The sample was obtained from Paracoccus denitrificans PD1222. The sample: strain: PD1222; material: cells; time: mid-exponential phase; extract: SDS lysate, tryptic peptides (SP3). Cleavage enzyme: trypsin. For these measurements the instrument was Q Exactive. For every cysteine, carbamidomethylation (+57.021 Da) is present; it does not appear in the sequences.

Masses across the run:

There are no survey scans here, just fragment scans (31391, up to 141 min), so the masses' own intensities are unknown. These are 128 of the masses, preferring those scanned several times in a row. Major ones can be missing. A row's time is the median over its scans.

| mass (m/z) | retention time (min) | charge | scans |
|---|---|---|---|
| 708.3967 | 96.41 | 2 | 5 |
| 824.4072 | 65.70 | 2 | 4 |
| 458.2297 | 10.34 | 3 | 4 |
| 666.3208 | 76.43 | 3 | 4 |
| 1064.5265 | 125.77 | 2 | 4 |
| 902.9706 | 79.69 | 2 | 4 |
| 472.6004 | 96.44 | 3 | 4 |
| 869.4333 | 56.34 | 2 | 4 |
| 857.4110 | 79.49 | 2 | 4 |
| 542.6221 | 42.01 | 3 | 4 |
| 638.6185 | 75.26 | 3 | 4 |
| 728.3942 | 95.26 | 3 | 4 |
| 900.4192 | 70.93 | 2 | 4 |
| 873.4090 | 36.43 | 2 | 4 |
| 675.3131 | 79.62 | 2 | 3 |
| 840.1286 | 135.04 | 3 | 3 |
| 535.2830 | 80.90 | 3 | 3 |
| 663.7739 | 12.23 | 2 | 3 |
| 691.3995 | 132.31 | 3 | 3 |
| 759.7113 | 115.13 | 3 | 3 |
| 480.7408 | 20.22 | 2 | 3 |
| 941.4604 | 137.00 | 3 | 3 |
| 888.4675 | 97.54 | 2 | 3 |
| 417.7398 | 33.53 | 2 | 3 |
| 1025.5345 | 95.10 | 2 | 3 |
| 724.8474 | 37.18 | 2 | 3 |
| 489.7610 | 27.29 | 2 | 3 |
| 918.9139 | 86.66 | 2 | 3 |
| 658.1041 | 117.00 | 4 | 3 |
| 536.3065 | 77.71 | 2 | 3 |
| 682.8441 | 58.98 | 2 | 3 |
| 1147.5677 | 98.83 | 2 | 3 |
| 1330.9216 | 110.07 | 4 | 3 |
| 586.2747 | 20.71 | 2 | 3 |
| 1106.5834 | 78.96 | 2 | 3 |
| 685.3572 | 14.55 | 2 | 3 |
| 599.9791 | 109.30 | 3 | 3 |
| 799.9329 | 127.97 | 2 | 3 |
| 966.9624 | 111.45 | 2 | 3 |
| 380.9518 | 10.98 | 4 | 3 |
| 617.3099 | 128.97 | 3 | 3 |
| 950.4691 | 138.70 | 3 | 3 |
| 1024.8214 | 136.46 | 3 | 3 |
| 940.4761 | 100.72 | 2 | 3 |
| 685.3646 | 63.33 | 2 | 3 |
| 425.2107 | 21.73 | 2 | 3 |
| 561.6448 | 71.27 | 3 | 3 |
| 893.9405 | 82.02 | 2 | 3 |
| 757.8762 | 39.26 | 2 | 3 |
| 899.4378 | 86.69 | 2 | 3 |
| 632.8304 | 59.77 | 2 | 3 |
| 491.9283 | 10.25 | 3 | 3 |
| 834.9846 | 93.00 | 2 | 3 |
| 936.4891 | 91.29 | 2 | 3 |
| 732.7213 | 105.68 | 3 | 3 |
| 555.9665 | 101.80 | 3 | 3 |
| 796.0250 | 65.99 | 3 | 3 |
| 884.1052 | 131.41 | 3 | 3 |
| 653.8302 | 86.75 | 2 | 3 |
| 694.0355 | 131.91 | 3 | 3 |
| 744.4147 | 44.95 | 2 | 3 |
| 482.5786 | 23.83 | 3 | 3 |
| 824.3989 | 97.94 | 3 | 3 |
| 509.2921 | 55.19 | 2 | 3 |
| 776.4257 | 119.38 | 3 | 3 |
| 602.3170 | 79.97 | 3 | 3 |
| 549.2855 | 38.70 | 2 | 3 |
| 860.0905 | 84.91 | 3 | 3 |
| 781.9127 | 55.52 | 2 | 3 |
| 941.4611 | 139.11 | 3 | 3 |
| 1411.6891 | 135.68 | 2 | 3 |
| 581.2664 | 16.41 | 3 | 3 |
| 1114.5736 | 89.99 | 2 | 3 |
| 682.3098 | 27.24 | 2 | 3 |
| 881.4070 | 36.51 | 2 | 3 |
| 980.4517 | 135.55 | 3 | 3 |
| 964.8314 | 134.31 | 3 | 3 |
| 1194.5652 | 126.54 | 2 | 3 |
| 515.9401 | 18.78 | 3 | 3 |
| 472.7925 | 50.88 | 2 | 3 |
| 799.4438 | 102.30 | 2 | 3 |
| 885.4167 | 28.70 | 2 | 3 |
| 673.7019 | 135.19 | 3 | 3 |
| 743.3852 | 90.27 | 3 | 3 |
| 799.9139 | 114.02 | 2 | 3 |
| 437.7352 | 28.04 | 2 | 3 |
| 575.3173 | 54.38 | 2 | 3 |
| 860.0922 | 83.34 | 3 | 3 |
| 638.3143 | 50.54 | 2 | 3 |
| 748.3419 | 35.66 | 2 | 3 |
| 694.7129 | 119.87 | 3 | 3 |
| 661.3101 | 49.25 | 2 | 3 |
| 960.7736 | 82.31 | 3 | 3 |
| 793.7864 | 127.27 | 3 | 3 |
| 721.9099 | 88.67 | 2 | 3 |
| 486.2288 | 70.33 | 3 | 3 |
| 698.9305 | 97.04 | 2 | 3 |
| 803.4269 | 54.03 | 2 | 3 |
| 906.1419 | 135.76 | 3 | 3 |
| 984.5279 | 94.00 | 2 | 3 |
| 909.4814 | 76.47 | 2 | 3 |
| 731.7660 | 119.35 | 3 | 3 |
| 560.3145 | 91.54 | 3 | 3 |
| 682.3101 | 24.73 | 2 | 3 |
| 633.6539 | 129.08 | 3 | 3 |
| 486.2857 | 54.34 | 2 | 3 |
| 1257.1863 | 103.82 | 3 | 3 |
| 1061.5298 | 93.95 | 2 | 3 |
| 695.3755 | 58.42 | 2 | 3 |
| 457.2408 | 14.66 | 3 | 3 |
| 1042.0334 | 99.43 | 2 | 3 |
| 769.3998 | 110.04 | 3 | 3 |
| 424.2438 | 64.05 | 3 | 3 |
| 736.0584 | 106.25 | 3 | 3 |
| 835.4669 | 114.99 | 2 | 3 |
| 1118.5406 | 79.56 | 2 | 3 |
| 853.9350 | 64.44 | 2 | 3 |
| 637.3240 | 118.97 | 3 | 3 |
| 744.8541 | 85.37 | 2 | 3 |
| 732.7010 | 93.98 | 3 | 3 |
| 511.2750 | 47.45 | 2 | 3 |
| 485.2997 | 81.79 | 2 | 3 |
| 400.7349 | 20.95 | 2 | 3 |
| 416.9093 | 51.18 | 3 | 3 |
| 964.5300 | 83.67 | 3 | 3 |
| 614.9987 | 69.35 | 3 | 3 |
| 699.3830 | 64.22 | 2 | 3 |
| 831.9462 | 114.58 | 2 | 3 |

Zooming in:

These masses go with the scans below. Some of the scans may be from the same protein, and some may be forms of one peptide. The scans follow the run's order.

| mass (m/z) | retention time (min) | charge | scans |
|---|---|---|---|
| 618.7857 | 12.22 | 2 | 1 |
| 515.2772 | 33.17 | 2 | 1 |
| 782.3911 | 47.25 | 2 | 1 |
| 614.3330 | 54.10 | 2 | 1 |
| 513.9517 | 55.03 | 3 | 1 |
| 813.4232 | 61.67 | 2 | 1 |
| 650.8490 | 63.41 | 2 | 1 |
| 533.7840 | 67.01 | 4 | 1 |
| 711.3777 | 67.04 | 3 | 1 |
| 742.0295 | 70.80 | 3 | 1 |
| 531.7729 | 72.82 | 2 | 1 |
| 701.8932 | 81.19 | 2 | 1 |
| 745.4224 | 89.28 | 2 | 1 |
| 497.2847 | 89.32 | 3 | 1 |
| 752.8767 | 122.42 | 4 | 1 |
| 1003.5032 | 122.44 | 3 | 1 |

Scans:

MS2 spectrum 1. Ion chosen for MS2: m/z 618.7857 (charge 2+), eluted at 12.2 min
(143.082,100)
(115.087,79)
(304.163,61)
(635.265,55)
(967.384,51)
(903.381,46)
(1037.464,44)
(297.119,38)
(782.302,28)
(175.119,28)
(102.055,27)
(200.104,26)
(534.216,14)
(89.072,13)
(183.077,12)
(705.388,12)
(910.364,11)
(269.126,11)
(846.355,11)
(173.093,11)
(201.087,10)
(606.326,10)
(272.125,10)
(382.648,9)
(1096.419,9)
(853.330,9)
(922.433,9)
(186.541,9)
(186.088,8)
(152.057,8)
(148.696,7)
Ion assignments:
y1 +R: 175.119
y6: 606.326
y7 +V: 705.388
y9 +GC: 922.433
y10 +D: 1037.464
b2 +AQ: 200.104
b2-NH3: 183.077
b3-H2O: 297.119
First choice: AQDGCVTATASR [90%]
Protein: Bifunctional enzyme IspD/IspF (ispDF, A1B890)
Apparently also in the isolation window: AAEGGAM[Oxidation]TDDER, charge 2, m/z 619.75; its peaks: b2 143.082, b3 272.125, y2 304.163, y4 534.216, y5 635.265, y6 782.302, y7 853.330, y8 910.364, y9 967.384, y10 1096.419

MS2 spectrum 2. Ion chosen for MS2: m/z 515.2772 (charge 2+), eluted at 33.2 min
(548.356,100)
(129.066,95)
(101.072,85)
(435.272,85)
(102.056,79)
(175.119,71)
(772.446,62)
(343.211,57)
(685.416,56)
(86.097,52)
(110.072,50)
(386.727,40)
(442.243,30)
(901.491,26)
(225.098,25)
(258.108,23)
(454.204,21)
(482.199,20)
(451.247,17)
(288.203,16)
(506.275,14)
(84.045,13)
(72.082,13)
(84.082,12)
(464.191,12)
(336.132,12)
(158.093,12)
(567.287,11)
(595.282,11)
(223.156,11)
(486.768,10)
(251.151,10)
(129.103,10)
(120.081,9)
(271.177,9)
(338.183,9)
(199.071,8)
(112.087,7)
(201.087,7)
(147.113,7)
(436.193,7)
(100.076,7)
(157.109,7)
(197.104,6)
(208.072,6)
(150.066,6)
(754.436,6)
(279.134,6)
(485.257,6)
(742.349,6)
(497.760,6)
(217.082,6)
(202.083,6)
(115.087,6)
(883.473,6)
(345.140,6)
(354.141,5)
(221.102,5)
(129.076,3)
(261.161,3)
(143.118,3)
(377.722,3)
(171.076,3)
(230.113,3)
Ion assignments:
y1 +R: 175.119
y2 +L: 288.203
y3 +F: 435.272
y4 +I: 548.356
y5 +H: 685.416
y5++: 343.211
y6 +S: 772.446
y6++: 386.727
y7 +E: 901.491
y7++: 451.247
y8++ +A: 486.768
b2 +GA: 129.066
b3 +E: 258.108
b4 +S: 345.140
b5 +H: 482.199
b6 +I: 595.282
b7 +F: 742.349
y1-H2O: 157.109
y1-NH3: 158.093
y2-NH3: 271.177
y6-H2O: 754.436
y6-H2O++: 377.722
y7-H2O: 883.473
y7-H2O++: 442.243
b5-H2O: 464.191
a2: 101.072
a3: 230.113
a5: 454.204
a6: 567.287
prec-H2O++: 506.275
int. SH-CO: 197.104
int. ES-H2O: 199.071
int. AE: 201.087
int. ES: 217.082
int. HI-CO: 223.156
int. SH: 225.098
int. HI: 251.151
int. IF: 261.161
int. ESH-H2O: 336.132
int. SHI: 338.183
int. ESH: 354.141
immonium E-H2O: 84.045
immonium L/I: 86.097
immonium E: 102.056
immonium H: 110.072
immonium R-NH3: 112.087
immonium F: 120.081
First choice: GAESHIFLR [99%]
Protein: Bifunctional enzyme IspD/IspF (ispDF, A1B890)

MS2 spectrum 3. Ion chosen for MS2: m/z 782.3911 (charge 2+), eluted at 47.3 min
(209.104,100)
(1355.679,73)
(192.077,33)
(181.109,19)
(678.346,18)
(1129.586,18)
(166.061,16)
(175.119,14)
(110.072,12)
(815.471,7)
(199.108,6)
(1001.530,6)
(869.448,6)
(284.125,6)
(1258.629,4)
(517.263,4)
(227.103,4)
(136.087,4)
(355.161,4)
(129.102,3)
Ion assignments:
y1 +R: 175.119
y7: 815.471
y9 +AD: 1001.530
y11 +GA: 1129.586
y12 +E: 1258.629
y13 +P: 1355.679
y13++: 678.346
b2 +AH: 209.104
a2: 181.109
int. PE-CO: 199.108
int. PE: 227.103
int. PEG: 284.125
int. PEGA: 355.161
immonium H: 110.072
First choice: AHPEGAADDVELAIR [90%]
Protein: Bifunctional enzyme IspD/IspF (ispDF, A1B890)

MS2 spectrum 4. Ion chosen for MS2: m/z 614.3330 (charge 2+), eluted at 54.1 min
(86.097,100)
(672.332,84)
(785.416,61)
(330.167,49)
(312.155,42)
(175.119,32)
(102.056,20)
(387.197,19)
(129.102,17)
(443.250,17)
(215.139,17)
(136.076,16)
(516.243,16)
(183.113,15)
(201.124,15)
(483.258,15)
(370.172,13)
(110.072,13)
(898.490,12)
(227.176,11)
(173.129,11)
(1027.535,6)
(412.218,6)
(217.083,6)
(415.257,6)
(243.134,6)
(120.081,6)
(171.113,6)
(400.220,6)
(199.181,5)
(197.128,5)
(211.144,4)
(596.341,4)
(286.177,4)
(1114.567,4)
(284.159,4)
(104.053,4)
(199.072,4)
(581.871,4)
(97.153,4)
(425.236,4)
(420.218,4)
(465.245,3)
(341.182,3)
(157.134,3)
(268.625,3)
Ion assignments:
y1 +R: 175.119
y3 +PD: 387.197
y4 +E: 516.243
y6 +GV: 672.332
y7 +I: 785.416
y9 +EI: 1027.535
y10 +S: 1114.567
b2 +LS: 201.124
b3 +E: 330.167
b4 +I: 443.250
y3-NH3: 370.172
b2-H2O: 183.113
b3-H2O: 312.155
b4-H2O: 425.236
a2: 173.129
a4: 415.257
int. IG: 171.113
int. SE-H2O: 199.072
int. II-CO: 199.181
int. EI-CO: 215.139
int. SE: 217.083
int. II: 227.176
int. EI: 243.134
immonium L/I: 86.097
immonium E: 102.056
First choice: LSEIIGVEPDR [99%]
Protein: Bifunctional enzyme IspD/IspF (ispDF, A1B890)

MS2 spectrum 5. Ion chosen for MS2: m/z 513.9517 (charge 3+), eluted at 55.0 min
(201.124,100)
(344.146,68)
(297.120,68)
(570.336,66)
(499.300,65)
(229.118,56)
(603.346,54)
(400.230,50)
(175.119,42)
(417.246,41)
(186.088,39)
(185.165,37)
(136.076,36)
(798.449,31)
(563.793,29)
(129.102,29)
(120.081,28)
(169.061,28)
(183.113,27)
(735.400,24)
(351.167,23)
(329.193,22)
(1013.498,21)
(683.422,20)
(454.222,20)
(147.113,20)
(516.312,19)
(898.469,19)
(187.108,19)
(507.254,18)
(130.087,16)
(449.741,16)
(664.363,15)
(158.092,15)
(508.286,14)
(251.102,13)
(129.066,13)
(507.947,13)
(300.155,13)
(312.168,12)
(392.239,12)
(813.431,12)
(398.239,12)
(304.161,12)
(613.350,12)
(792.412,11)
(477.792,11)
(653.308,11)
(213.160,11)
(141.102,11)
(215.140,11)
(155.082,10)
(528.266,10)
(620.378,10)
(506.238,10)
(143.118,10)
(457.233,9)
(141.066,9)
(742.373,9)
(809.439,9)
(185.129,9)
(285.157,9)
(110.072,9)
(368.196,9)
Ion assignments:
y1 +R: 175.119
y2 +E: 304.161
y3 +L: 417.246
y4 +V: 516.312
y5 +S: 603.346
y11++: 613.350
b7: 809.439
y1-NH3: 158.092
b3-NH3: 454.222
b5-NH3: 664.363
b6-NH3: 735.400
b6-NH3++: 368.196
b7-NH3: 792.412
prec-H2O+++: 507.947
prec-H2O+++ iso1: 508.286
First choice: QWRPLAGQSVLER [99%]
Protein: Bifunctional enzyme IspD/IspF (ispDF, A1B890)

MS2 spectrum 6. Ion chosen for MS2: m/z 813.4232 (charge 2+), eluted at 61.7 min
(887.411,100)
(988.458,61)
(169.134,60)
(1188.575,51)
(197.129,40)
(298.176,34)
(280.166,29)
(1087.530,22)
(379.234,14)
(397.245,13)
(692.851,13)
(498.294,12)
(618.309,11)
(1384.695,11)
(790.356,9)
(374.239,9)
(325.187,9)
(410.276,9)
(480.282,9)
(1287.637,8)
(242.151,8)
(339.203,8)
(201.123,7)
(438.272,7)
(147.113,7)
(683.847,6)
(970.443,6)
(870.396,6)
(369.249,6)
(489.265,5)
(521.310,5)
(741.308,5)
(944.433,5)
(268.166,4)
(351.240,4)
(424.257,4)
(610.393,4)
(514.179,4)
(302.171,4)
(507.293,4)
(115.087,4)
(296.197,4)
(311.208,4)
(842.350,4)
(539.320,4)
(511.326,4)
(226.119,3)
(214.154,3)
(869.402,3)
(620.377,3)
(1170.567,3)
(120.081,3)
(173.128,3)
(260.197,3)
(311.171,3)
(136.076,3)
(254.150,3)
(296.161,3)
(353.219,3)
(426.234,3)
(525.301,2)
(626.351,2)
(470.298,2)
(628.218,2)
Ion assignments:
y1 +K: 147.113
y2 +L: 260.197
y3 +N: 374.239
y4 +D: 489.265
y5 +E: 618.309
y7 +GD: 790.356
y8 +P: 887.411
y9 +T: 988.458
y10 +V: 1087.530
y11 +T: 1188.575
y12 +V: 1287.637
y13 +P: 1384.695
y13++: 692.851
b3 +AGL: 242.151
b4 +P: 339.203
b5 +V: 438.272
b6 +T: 539.320
y8-H2O: 869.402
y9-H2O: 970.443
y11-H2O: 1170.567
y13-H2O++: 683.847
b6-H2O: 521.310
b7-H2O: 620.377
a3: 214.154
a4: 311.208
a5: 410.276
a6: 511.326
int. PV-CO: 169.134
int. VT-CO: 173.128
int. PV: 197.129
int. VT: 201.123
int. GLP: 268.166
int. PVT-H2O: 280.166
int. PVT: 298.176
int. TVT: 302.171
int. PVTV: 397.245
int. PVTVT: 498.294
int. PGDED: 514.179
int. PGDEDN: 628.218
First choice: AGLPVTVTPGDEDNLK [99%]
Protein: Bifunctional enzyme IspD/IspF (ispDF, A1B890)

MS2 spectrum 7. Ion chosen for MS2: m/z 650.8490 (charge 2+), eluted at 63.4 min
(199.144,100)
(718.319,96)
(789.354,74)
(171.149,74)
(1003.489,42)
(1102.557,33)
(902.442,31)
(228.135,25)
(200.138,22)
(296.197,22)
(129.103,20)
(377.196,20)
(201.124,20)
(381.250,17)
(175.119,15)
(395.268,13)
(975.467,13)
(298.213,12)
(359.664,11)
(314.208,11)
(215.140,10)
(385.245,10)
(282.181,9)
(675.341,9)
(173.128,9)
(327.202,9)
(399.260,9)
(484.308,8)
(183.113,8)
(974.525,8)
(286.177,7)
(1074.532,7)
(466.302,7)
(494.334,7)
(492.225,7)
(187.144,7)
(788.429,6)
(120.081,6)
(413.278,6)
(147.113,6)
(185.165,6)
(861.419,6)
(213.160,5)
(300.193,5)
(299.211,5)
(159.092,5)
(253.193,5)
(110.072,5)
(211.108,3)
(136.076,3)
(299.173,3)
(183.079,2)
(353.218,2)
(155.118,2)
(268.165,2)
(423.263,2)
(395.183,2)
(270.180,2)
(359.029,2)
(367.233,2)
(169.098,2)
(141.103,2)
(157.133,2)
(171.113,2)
Ion assignments:
y1 +R: 175.119
y3 +MA: 377.196
y4 +D: 492.225
y6 +PE: 718.319
y6++: 359.664
y7 +A: 789.354
y7++: 395.183
y8 +L: 902.442
y9 +T: 1003.489
y10 +V: 1102.557
b2 +VV: 199.144
b3 +V: 298.213
b4 +T: 399.260
b4-H2O: 381.250
b5-H2O: 494.334
a2: 171.149
int. AP-CO: 141.103
int. AP: 169.098
int. VT-CO: 173.128
int. VT-H2O: 183.113
int. TL-CO: 187.144
int. VT: 201.124
int. TL: 215.140
int. TLA-H2O: 268.165
int. LAP: 282.181
int. TLA: 286.177
int. VTL-H2O: 296.197
int. VVT: 300.193
int. VTL: 314.208
int. VTLA: 385.245
int. VVTL: 413.278
First choice: VVVTLAPEDMAR [99%]
Protein: Bifunctional enzyme IspD/IspF (ispDF, A1B890)

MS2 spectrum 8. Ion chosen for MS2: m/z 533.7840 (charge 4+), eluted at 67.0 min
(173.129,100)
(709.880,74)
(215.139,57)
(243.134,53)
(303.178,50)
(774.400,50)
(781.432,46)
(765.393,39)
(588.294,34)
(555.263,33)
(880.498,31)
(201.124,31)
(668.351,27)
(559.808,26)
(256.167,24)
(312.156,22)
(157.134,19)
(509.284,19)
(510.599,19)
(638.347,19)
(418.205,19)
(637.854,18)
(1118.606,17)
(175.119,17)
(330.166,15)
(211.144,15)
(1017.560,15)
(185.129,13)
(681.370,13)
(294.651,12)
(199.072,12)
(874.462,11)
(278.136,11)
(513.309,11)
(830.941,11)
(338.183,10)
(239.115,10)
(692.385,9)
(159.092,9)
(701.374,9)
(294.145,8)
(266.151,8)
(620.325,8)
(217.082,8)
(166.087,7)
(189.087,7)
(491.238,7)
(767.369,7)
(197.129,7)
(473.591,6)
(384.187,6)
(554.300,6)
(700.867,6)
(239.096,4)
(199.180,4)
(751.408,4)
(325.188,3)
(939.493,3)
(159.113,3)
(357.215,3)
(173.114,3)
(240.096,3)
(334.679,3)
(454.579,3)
Ion assignments:
y1 +R: 175.119
y3 +GA: 303.178
y4 +D: 418.205
y5 +H: 555.263
y5++: 278.136
y6 +I: 668.351
y6++: 334.679
y7 +L: 781.432
y8 +V: 880.498
y9 +H: 1017.560
y9++: 509.284
y10 +T: 1118.606
y10++: 559.808
y12++ +GV: 637.854
y13++ +S: 681.370
y13+++: 454.579
y14++ +G: 709.880
y14+++: 473.591
y15++ +E: 774.400
y16++ +L: 830.941
y16+++: 554.300
y17++ +S: 874.462
b3 +AAL: 256.167
y14-H2O++: 700.867
y14-NH3++: 701.374
y15-H2O++: 765.393
int. AL-CO: 157.134
int. SL-CO: 173.129
int. AL: 185.129
int. ES-CO: 189.087
int. ES-H2O: 199.072
int. SL: 201.124
int. LE-CO: 215.139
int. ES: 217.082
int. TH: 239.115
int. LE: 243.134
int. LES-H2O: 312.156
int. LES: 330.166
int. VTH: 338.183
First choice: AALESLEGSGVTHVLIHDGAR [99%]
Protein: Bifunctional enzyme IspD/IspF (ispDF, A1B890)

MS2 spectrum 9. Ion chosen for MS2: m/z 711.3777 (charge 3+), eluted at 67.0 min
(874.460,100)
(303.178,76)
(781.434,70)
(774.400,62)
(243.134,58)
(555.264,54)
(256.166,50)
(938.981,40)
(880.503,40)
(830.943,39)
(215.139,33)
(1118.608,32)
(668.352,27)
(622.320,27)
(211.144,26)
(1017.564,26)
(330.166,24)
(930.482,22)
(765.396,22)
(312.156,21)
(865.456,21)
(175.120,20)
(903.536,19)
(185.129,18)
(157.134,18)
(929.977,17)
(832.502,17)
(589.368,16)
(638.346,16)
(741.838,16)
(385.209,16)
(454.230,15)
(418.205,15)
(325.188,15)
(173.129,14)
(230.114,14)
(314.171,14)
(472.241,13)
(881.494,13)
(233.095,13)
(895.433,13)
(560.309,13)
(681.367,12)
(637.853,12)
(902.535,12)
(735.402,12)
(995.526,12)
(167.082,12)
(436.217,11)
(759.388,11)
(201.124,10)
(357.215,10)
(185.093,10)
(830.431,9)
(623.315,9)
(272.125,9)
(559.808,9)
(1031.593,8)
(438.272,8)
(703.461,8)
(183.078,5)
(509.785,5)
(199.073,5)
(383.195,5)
Same neutral mass as scan 8, at another charge and at about the same time. Shared peaks include that scan's y9, y10, y10++, y12++, y13++, y15++, y16++ and y17++.
Ion assignments:
y1 +R: 175.120
y3 +GA: 303.178
y4 +D: 418.205
y5 +H: 555.264
y6 +I: 668.352
y7 +L: 781.434
y8 +V: 880.503
y9 +H: 1017.564
y10 +T: 1118.608
y10++: 559.808
y12++ +GV: 637.853
y13++ +S: 681.367
y15++ +EG: 774.400
y16++ +L: 830.943
y17++ +S: 874.460
y18++ +E: 938.981
y19++ +L: 995.526
b3 +AAL: 256.166
b4 +E: 385.209
b5 +S: 472.241
y15-H2O++: 765.396
y17-H2O++: 865.456
y18-H2O++: 929.977
b5-H2O: 454.230
a4: 357.215
int. AL-CO: 157.134
int. SL-CO: 173.129
int. AL: 185.129
int. SL: 201.124
int. LE-CO: 215.139
int. LE: 243.134
int. LES-H2O: 312.156
int. ALE: 314.171
int. LES: 330.166
y18-H2O++ iso1: 930.482
First choice: AALESLEGSGVTHVLIHDGAR [99%]
Protein: Bifunctional enzyme IspD/IspF (ispDF, A1B890)

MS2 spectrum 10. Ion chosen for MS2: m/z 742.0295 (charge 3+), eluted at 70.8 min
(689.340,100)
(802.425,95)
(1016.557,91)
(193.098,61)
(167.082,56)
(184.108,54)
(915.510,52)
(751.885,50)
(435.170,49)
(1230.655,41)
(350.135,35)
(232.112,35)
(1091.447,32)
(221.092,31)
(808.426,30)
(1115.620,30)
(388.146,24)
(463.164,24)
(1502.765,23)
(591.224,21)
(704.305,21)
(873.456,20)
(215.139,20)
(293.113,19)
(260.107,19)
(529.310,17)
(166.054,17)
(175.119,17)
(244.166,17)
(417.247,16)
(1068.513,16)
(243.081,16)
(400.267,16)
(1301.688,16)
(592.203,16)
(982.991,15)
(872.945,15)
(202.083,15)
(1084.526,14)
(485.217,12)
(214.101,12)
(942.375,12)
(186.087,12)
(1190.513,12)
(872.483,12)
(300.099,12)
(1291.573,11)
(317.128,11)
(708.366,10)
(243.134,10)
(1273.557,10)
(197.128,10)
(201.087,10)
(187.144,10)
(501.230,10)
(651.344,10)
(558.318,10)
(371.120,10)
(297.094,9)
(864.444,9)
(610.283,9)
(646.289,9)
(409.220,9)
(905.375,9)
Ion assignments:
y2 +PK: 244.166
y3 +R: 400.267
y4 +E: 529.310
y5 +C: 689.340
y6 +I: 802.425
y7 +L: 915.510
y8 +T: 1016.557
y9 +V: 1115.620
y9++: 558.318
y10 +D: 1230.655
y11 +A: 1301.688
y11++: 651.344
y12++ +N: 708.366
y13 +S: 1502.765
y13++: 751.885
y14++ +I: 808.426
y15++ +E: 872.945
y17++ +GY: 982.991
b2 +QM: 260.107
b3 +G: 317.128
y15-NH3++: 864.444
b2-NH3: 243.081
b3-NH3: 300.099
b4-NH3: 463.164
b5-H2O: 591.224
b5-NH3: 592.203
b6-H2O: 704.305
b8-H2O: 905.375
b10-H2O: 1091.447
b11-H2O: 1190.513
b12-H2O: 1291.573
a2: 232.112
int. NA: 186.087
int. TL-CO: 187.144
int. GY-CO: 193.098
int. TL-H2O: 197.128
int. SN: 202.083
int. TL: 215.139
int. GY: 221.092
int. EI: 243.134
int. YE: 293.113
int. GYE: 350.135
int. SNAD: 388.146
First choice: QMGYEISNADVTLICERPK [99%]
Protein: Bifunctional enzyme IspD/IspF (ispDF, A1B890)

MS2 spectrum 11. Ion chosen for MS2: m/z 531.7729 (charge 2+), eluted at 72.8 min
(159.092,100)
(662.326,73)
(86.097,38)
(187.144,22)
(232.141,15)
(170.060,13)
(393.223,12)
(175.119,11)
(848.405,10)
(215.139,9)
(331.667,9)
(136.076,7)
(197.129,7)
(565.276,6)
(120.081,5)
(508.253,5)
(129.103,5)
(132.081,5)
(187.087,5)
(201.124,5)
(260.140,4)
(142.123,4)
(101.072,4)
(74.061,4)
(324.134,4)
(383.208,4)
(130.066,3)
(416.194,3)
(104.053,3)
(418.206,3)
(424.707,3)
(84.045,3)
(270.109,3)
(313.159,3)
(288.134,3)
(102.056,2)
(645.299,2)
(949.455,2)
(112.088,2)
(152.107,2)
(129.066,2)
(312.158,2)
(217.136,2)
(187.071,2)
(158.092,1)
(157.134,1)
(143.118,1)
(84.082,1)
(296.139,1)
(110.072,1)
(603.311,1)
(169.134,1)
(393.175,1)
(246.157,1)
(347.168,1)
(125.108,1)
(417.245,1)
Ion assignments:
y1 +R: 175.119
y2 +A: 246.157
y3 +F: 393.223
y4 +D: 508.253
y5 +G: 565.276
y6 +P: 662.326
y6++: 331.667
y7 +W: 848.405
y7++: 424.707
y8 +T: 949.455
b2 +LT: 215.139
y1-NH3: 158.092
y6-NH3: 645.299
y7-NH3++: 416.194
b2-H2O: 197.129
b3-H2O: 383.208
a2: 187.144
int. TW-CO: 260.140
int. PGD: 270.109
int. TW: 288.134
immonium T: 74.061
immonium L/I: 86.097
immonium R-NH3: 112.088
immonium F: 120.081
immonium W: 159.092
First choice: LTWPGDFAR [99%]
Protein: Bifunctional enzyme IspD/IspF (ispDF, A1B890)

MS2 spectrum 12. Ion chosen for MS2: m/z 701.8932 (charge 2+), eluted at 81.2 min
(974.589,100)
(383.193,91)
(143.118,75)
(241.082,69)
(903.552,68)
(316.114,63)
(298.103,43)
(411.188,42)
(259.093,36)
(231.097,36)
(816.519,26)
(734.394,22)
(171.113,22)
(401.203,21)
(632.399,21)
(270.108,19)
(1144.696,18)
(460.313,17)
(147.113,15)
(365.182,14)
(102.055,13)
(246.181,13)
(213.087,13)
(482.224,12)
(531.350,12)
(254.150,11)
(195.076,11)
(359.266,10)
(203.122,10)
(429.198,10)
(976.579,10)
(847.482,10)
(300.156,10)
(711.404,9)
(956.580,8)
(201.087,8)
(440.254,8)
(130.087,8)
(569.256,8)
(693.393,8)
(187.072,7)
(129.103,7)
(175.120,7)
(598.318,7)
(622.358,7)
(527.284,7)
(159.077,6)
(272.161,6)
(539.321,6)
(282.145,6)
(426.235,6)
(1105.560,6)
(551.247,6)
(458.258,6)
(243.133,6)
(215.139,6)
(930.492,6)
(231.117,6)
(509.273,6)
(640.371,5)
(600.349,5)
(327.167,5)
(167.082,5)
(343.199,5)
Ion assignments:
y1 +K: 147.113
y2 +V: 246.181
y3 +L: 359.266
y4 +T: 460.313
y5 +A: 531.350
y6 +T: 632.399
y8 +IA: 816.519
y9 +S: 903.552
y10 +A: 974.589
y12 +GI: 1144.696
b2 +EE: 259.093
b3 +G: 316.114
b4 +I: 429.198
y1-H2O: 129.103
y1-NH3: 130.087
y10-H2O: 956.580
b2-H2O: 241.082
b3-H2O: 298.103
b4-H2O: 411.188
b5-H2O: 482.224
b6-H2O: 569.256
a1: 102.055
a2: 231.097
a4: 401.203
int. AS: 159.077
int. EG: 187.072
int. TL: 215.139
int. IAS-H2O: 254.150
int. IAS: 272.161
int. ASIA: 343.199
First choice: EEGIASIATATLVK [99%]
Protein: Bifunctional enzyme IspD/IspF (ispDF, A1B890)
Apparently also in the isolation window: GLEEEIGQFNIR, charge 2, m/z 702.86; its peaks: b2 171.113, y1 175.120, b3 300.156, y6 734.394, y7 847.482, y9 1105.560

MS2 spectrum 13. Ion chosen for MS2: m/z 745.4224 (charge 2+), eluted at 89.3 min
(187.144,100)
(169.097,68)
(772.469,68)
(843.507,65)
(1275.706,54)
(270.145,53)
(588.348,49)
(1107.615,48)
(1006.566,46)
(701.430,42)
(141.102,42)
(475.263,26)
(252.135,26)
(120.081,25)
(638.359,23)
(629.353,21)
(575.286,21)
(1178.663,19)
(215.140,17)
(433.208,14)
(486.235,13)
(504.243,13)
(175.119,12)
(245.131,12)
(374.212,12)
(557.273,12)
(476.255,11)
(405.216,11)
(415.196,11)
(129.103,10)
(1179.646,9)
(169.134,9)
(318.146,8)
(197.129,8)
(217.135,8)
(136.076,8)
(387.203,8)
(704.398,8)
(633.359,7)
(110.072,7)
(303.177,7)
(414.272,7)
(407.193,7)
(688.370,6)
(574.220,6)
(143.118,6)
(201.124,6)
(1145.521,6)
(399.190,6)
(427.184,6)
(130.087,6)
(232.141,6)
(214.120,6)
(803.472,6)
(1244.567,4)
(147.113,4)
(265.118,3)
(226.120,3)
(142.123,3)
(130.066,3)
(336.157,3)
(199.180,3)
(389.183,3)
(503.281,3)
Ion assignments:
y1 +R: 175.119
y2 +G: 232.141
y3 +A: 303.177
y4 +A: 374.212
y5 +T: 475.263
y6 +I: 588.348
y7 +I: 701.430
y8 +A: 772.469
y9 +A: 843.507
y10 +Y: 1006.566
y11 +T: 1107.615
y12 +A: 1178.663
y13 +P: 1275.706
y13++: 638.359
b2 +TI: 215.140
y13-H2O++: 629.353
b2-H2O: 197.129
a2: 187.144
int. PA-CO: 141.102
int. PA: 169.097
int. PAT-H2O: 252.135
int. TY: 265.118
int. PAT: 270.145
int. ATY-H2O: 318.146
int. ATY: 336.157
int. ATYA: 407.193
int. PATY: 433.208
int. PATYA: 504.243
int. PATYAA: 575.286
immonium Y: 136.076
First choice: TIPATYAAIITAAGR [99%]
Protein: Bifunctional enzyme IspD/IspF (ispDF, A1B890)

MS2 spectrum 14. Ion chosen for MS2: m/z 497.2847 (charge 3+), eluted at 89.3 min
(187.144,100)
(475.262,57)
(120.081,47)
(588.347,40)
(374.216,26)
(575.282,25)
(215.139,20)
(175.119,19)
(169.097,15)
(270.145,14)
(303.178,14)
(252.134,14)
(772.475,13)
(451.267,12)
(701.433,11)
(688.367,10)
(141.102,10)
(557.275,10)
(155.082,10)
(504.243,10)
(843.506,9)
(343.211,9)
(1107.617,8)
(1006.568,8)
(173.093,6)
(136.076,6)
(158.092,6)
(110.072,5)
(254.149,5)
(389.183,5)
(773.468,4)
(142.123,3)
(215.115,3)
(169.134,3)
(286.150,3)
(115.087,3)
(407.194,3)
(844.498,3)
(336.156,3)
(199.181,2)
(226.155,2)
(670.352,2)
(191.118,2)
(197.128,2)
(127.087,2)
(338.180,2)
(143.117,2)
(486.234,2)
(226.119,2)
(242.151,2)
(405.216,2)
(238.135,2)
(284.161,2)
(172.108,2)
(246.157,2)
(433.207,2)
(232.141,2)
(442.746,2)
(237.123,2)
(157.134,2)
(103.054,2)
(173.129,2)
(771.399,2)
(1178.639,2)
Same neutral mass as scan 13, in a different charge state and at about the same time. Shared peaks include scan 13's y4, y5, y6, y7, y8, y9, y10 and y11.
Ion assignments:
y1 +R: 175.119
y2 +G: 232.141
y3 +A: 303.178
y4 +A: 374.216
y5 +T: 475.262
y5++: 238.135
y6 +I: 588.347
y7 +I: 701.433
y8 +A: 772.475
y9 +A: 843.506
y10 +Y: 1006.568
y11 +T: 1107.617
b2 +TI: 215.139
y1-NH3: 158.092
y2-NH3: 215.115
y3-NH3: 286.150
b2-H2O: 197.128
b8-H2O: 771.399
a2: 187.144
int. PA-CO: 141.102
int. AT-H2O: 155.082
int. PA: 169.097
int. AT: 173.093
int. PAT-H2O: 252.134
int. PAT: 270.145
int. ATY: 336.156
int. ATYA: 407.194
int. PATY: 433.207
int. PATYA: 504.243
int. PATYAA: 575.282
immonium Y: 136.076
First choice: TIPATYAAIITAAGR [99%]
Protein: Bifunctional enzyme IspD/IspF (ispDF, A1B890)

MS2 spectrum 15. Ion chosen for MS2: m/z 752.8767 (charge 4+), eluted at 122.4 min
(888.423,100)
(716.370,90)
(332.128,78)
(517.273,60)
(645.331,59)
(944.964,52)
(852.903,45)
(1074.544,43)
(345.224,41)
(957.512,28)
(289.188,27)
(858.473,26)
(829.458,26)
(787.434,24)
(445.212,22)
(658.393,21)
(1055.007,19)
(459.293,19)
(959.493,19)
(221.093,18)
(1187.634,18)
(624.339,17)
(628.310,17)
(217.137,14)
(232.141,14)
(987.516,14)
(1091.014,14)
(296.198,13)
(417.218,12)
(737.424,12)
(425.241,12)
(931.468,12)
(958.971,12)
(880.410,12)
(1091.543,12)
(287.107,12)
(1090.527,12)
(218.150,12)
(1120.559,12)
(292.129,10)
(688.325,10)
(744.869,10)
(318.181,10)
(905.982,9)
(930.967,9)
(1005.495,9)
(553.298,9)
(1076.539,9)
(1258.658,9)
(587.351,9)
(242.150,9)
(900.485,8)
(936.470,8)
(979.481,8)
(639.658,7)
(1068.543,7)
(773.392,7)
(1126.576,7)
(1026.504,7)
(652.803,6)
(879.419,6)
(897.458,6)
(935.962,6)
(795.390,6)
Ion assignments:
y2 +GR: 232.141
y3 +I: 345.224
y5 +GD: 517.273
y6 +Q: 645.331
y7 +A: 716.370
y8 +L: 829.458
y9 +A: 900.485
y10 +G: 957.512
b9: 880.410
b10 +V: 979.481
b13++ +GMH: 652.803
b14++ +A: 688.325
b15++ +L: 744.869
b16++ +T: 795.390
b17++ +D: 852.903
b18++ +A: 888.423
b19++ +I: 944.964
b20++ +Y: 1026.504
b21++ +G: 1055.007
b22++ +A: 1090.527
y6-NH3: 628.310
b18-H2O++: 879.419
b19-H2O++: 935.962
int. YG: 221.093
int. GAL: 242.150
int. YGA: 292.129
b19-H2O++ iso1: 936.470
First choice: ALLGHSDADVGMHALTDAIYGALAQGDIGR [99%]
Protein: Bifunctional enzyme IspD/IspF (ispDF, A1B890)

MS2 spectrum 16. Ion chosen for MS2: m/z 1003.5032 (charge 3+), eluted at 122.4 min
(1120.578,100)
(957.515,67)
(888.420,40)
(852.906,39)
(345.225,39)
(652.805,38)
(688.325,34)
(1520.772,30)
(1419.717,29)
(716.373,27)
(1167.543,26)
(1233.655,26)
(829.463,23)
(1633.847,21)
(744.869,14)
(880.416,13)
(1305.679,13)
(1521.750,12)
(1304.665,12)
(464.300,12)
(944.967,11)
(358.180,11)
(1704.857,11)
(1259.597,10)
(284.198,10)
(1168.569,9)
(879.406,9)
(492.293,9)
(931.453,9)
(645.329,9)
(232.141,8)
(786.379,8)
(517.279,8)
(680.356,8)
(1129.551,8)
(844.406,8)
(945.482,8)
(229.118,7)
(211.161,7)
Same neutral mass as scan 15, in a different charge state and at about the same time. Shared peaks include scan 15's b19++, y2, y3, y5, y6, y7, y8 and y10.
Ion assignments:
y2 +GR: 232.141
y3 +I: 345.225
y5 +GD: 517.279
y6 +Q: 645.329
y7 +A: 716.373
y8 +L: 829.463
y10 +GA: 957.515
y11 +Y: 1120.578
y12 +I: 1233.655
y14 +DA: 1419.717
y15 +T: 1520.772
y16 +L: 1633.847
b5: 492.293
b9: 880.416
b12 +VGM: 1167.543
b13++ +H: 652.805
b14++ +A: 688.325
b15++ +L: 744.869
b17++ +TD: 852.906
b18++ +A: 888.420
b19++ +I: 944.967
b16-H2O++: 786.379
b18-H2O++: 879.406
a5: 464.300
int. DI: 229.118
int. LLG: 284.198
First choice: ALLGHSDADVGMHALTDAIYGALAQGDIGR [99%]
Protein: Bifunctional enzyme IspD/IspF (ispDF, A1B890)

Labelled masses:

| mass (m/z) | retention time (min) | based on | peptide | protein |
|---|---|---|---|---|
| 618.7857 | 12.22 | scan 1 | AQDGCVTATASR | ispDF |
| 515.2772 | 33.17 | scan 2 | GAESHIFLR | ispDF |
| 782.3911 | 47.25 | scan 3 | AHPEGAADDVELAIR | ispDF |
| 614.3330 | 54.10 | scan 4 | LSEIIGVEPDR | ispDF |
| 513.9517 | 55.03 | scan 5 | QWRPLAGQSVLER | ispDF |
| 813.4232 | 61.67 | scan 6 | AGLPVTVTPGDEDNLK | ispDF |
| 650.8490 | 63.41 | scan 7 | VVVTLAPEDMAR | ispDF |
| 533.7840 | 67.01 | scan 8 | AALESLEGSGVTHVLIHDGAR | ispDF |
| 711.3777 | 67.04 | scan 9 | AALESLEGSGVTHVLIHDGAR | ispDF |
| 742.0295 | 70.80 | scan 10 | QMGYEISNADVTLICERPK | ispDF |
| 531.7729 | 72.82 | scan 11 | LTWPGDFAR | ispDF |
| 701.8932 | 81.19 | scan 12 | EEGIASIATATLVK | ispDF |
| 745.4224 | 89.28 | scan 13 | TIPATYAAIITAAGR | ispDF |
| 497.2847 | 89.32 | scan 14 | TIPATYAAIITAAGR | ispDF |
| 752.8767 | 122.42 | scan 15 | ALLGHSDADVGMHALTDAIYGALAQGDIGR | ispDF |
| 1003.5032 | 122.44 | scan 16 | ALLGHSDADVGMHALTDAIYGALAQGDIGR | ispDF |

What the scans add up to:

- Scans 1, 2, 3, 4, 5, 6, 7, 8, 9, 10, 11, 12, 13, 14, 15 and 16: 13 peptides of Bifunctional enzyme IspD/IspF (ispDF, A1B890). These scans cover residues 2-16, 27-39, 50-61, 85-105, 140-151, 174-213, 253-282, 293-301, 309-327, 339-349 and 366-379 of its 380 residues.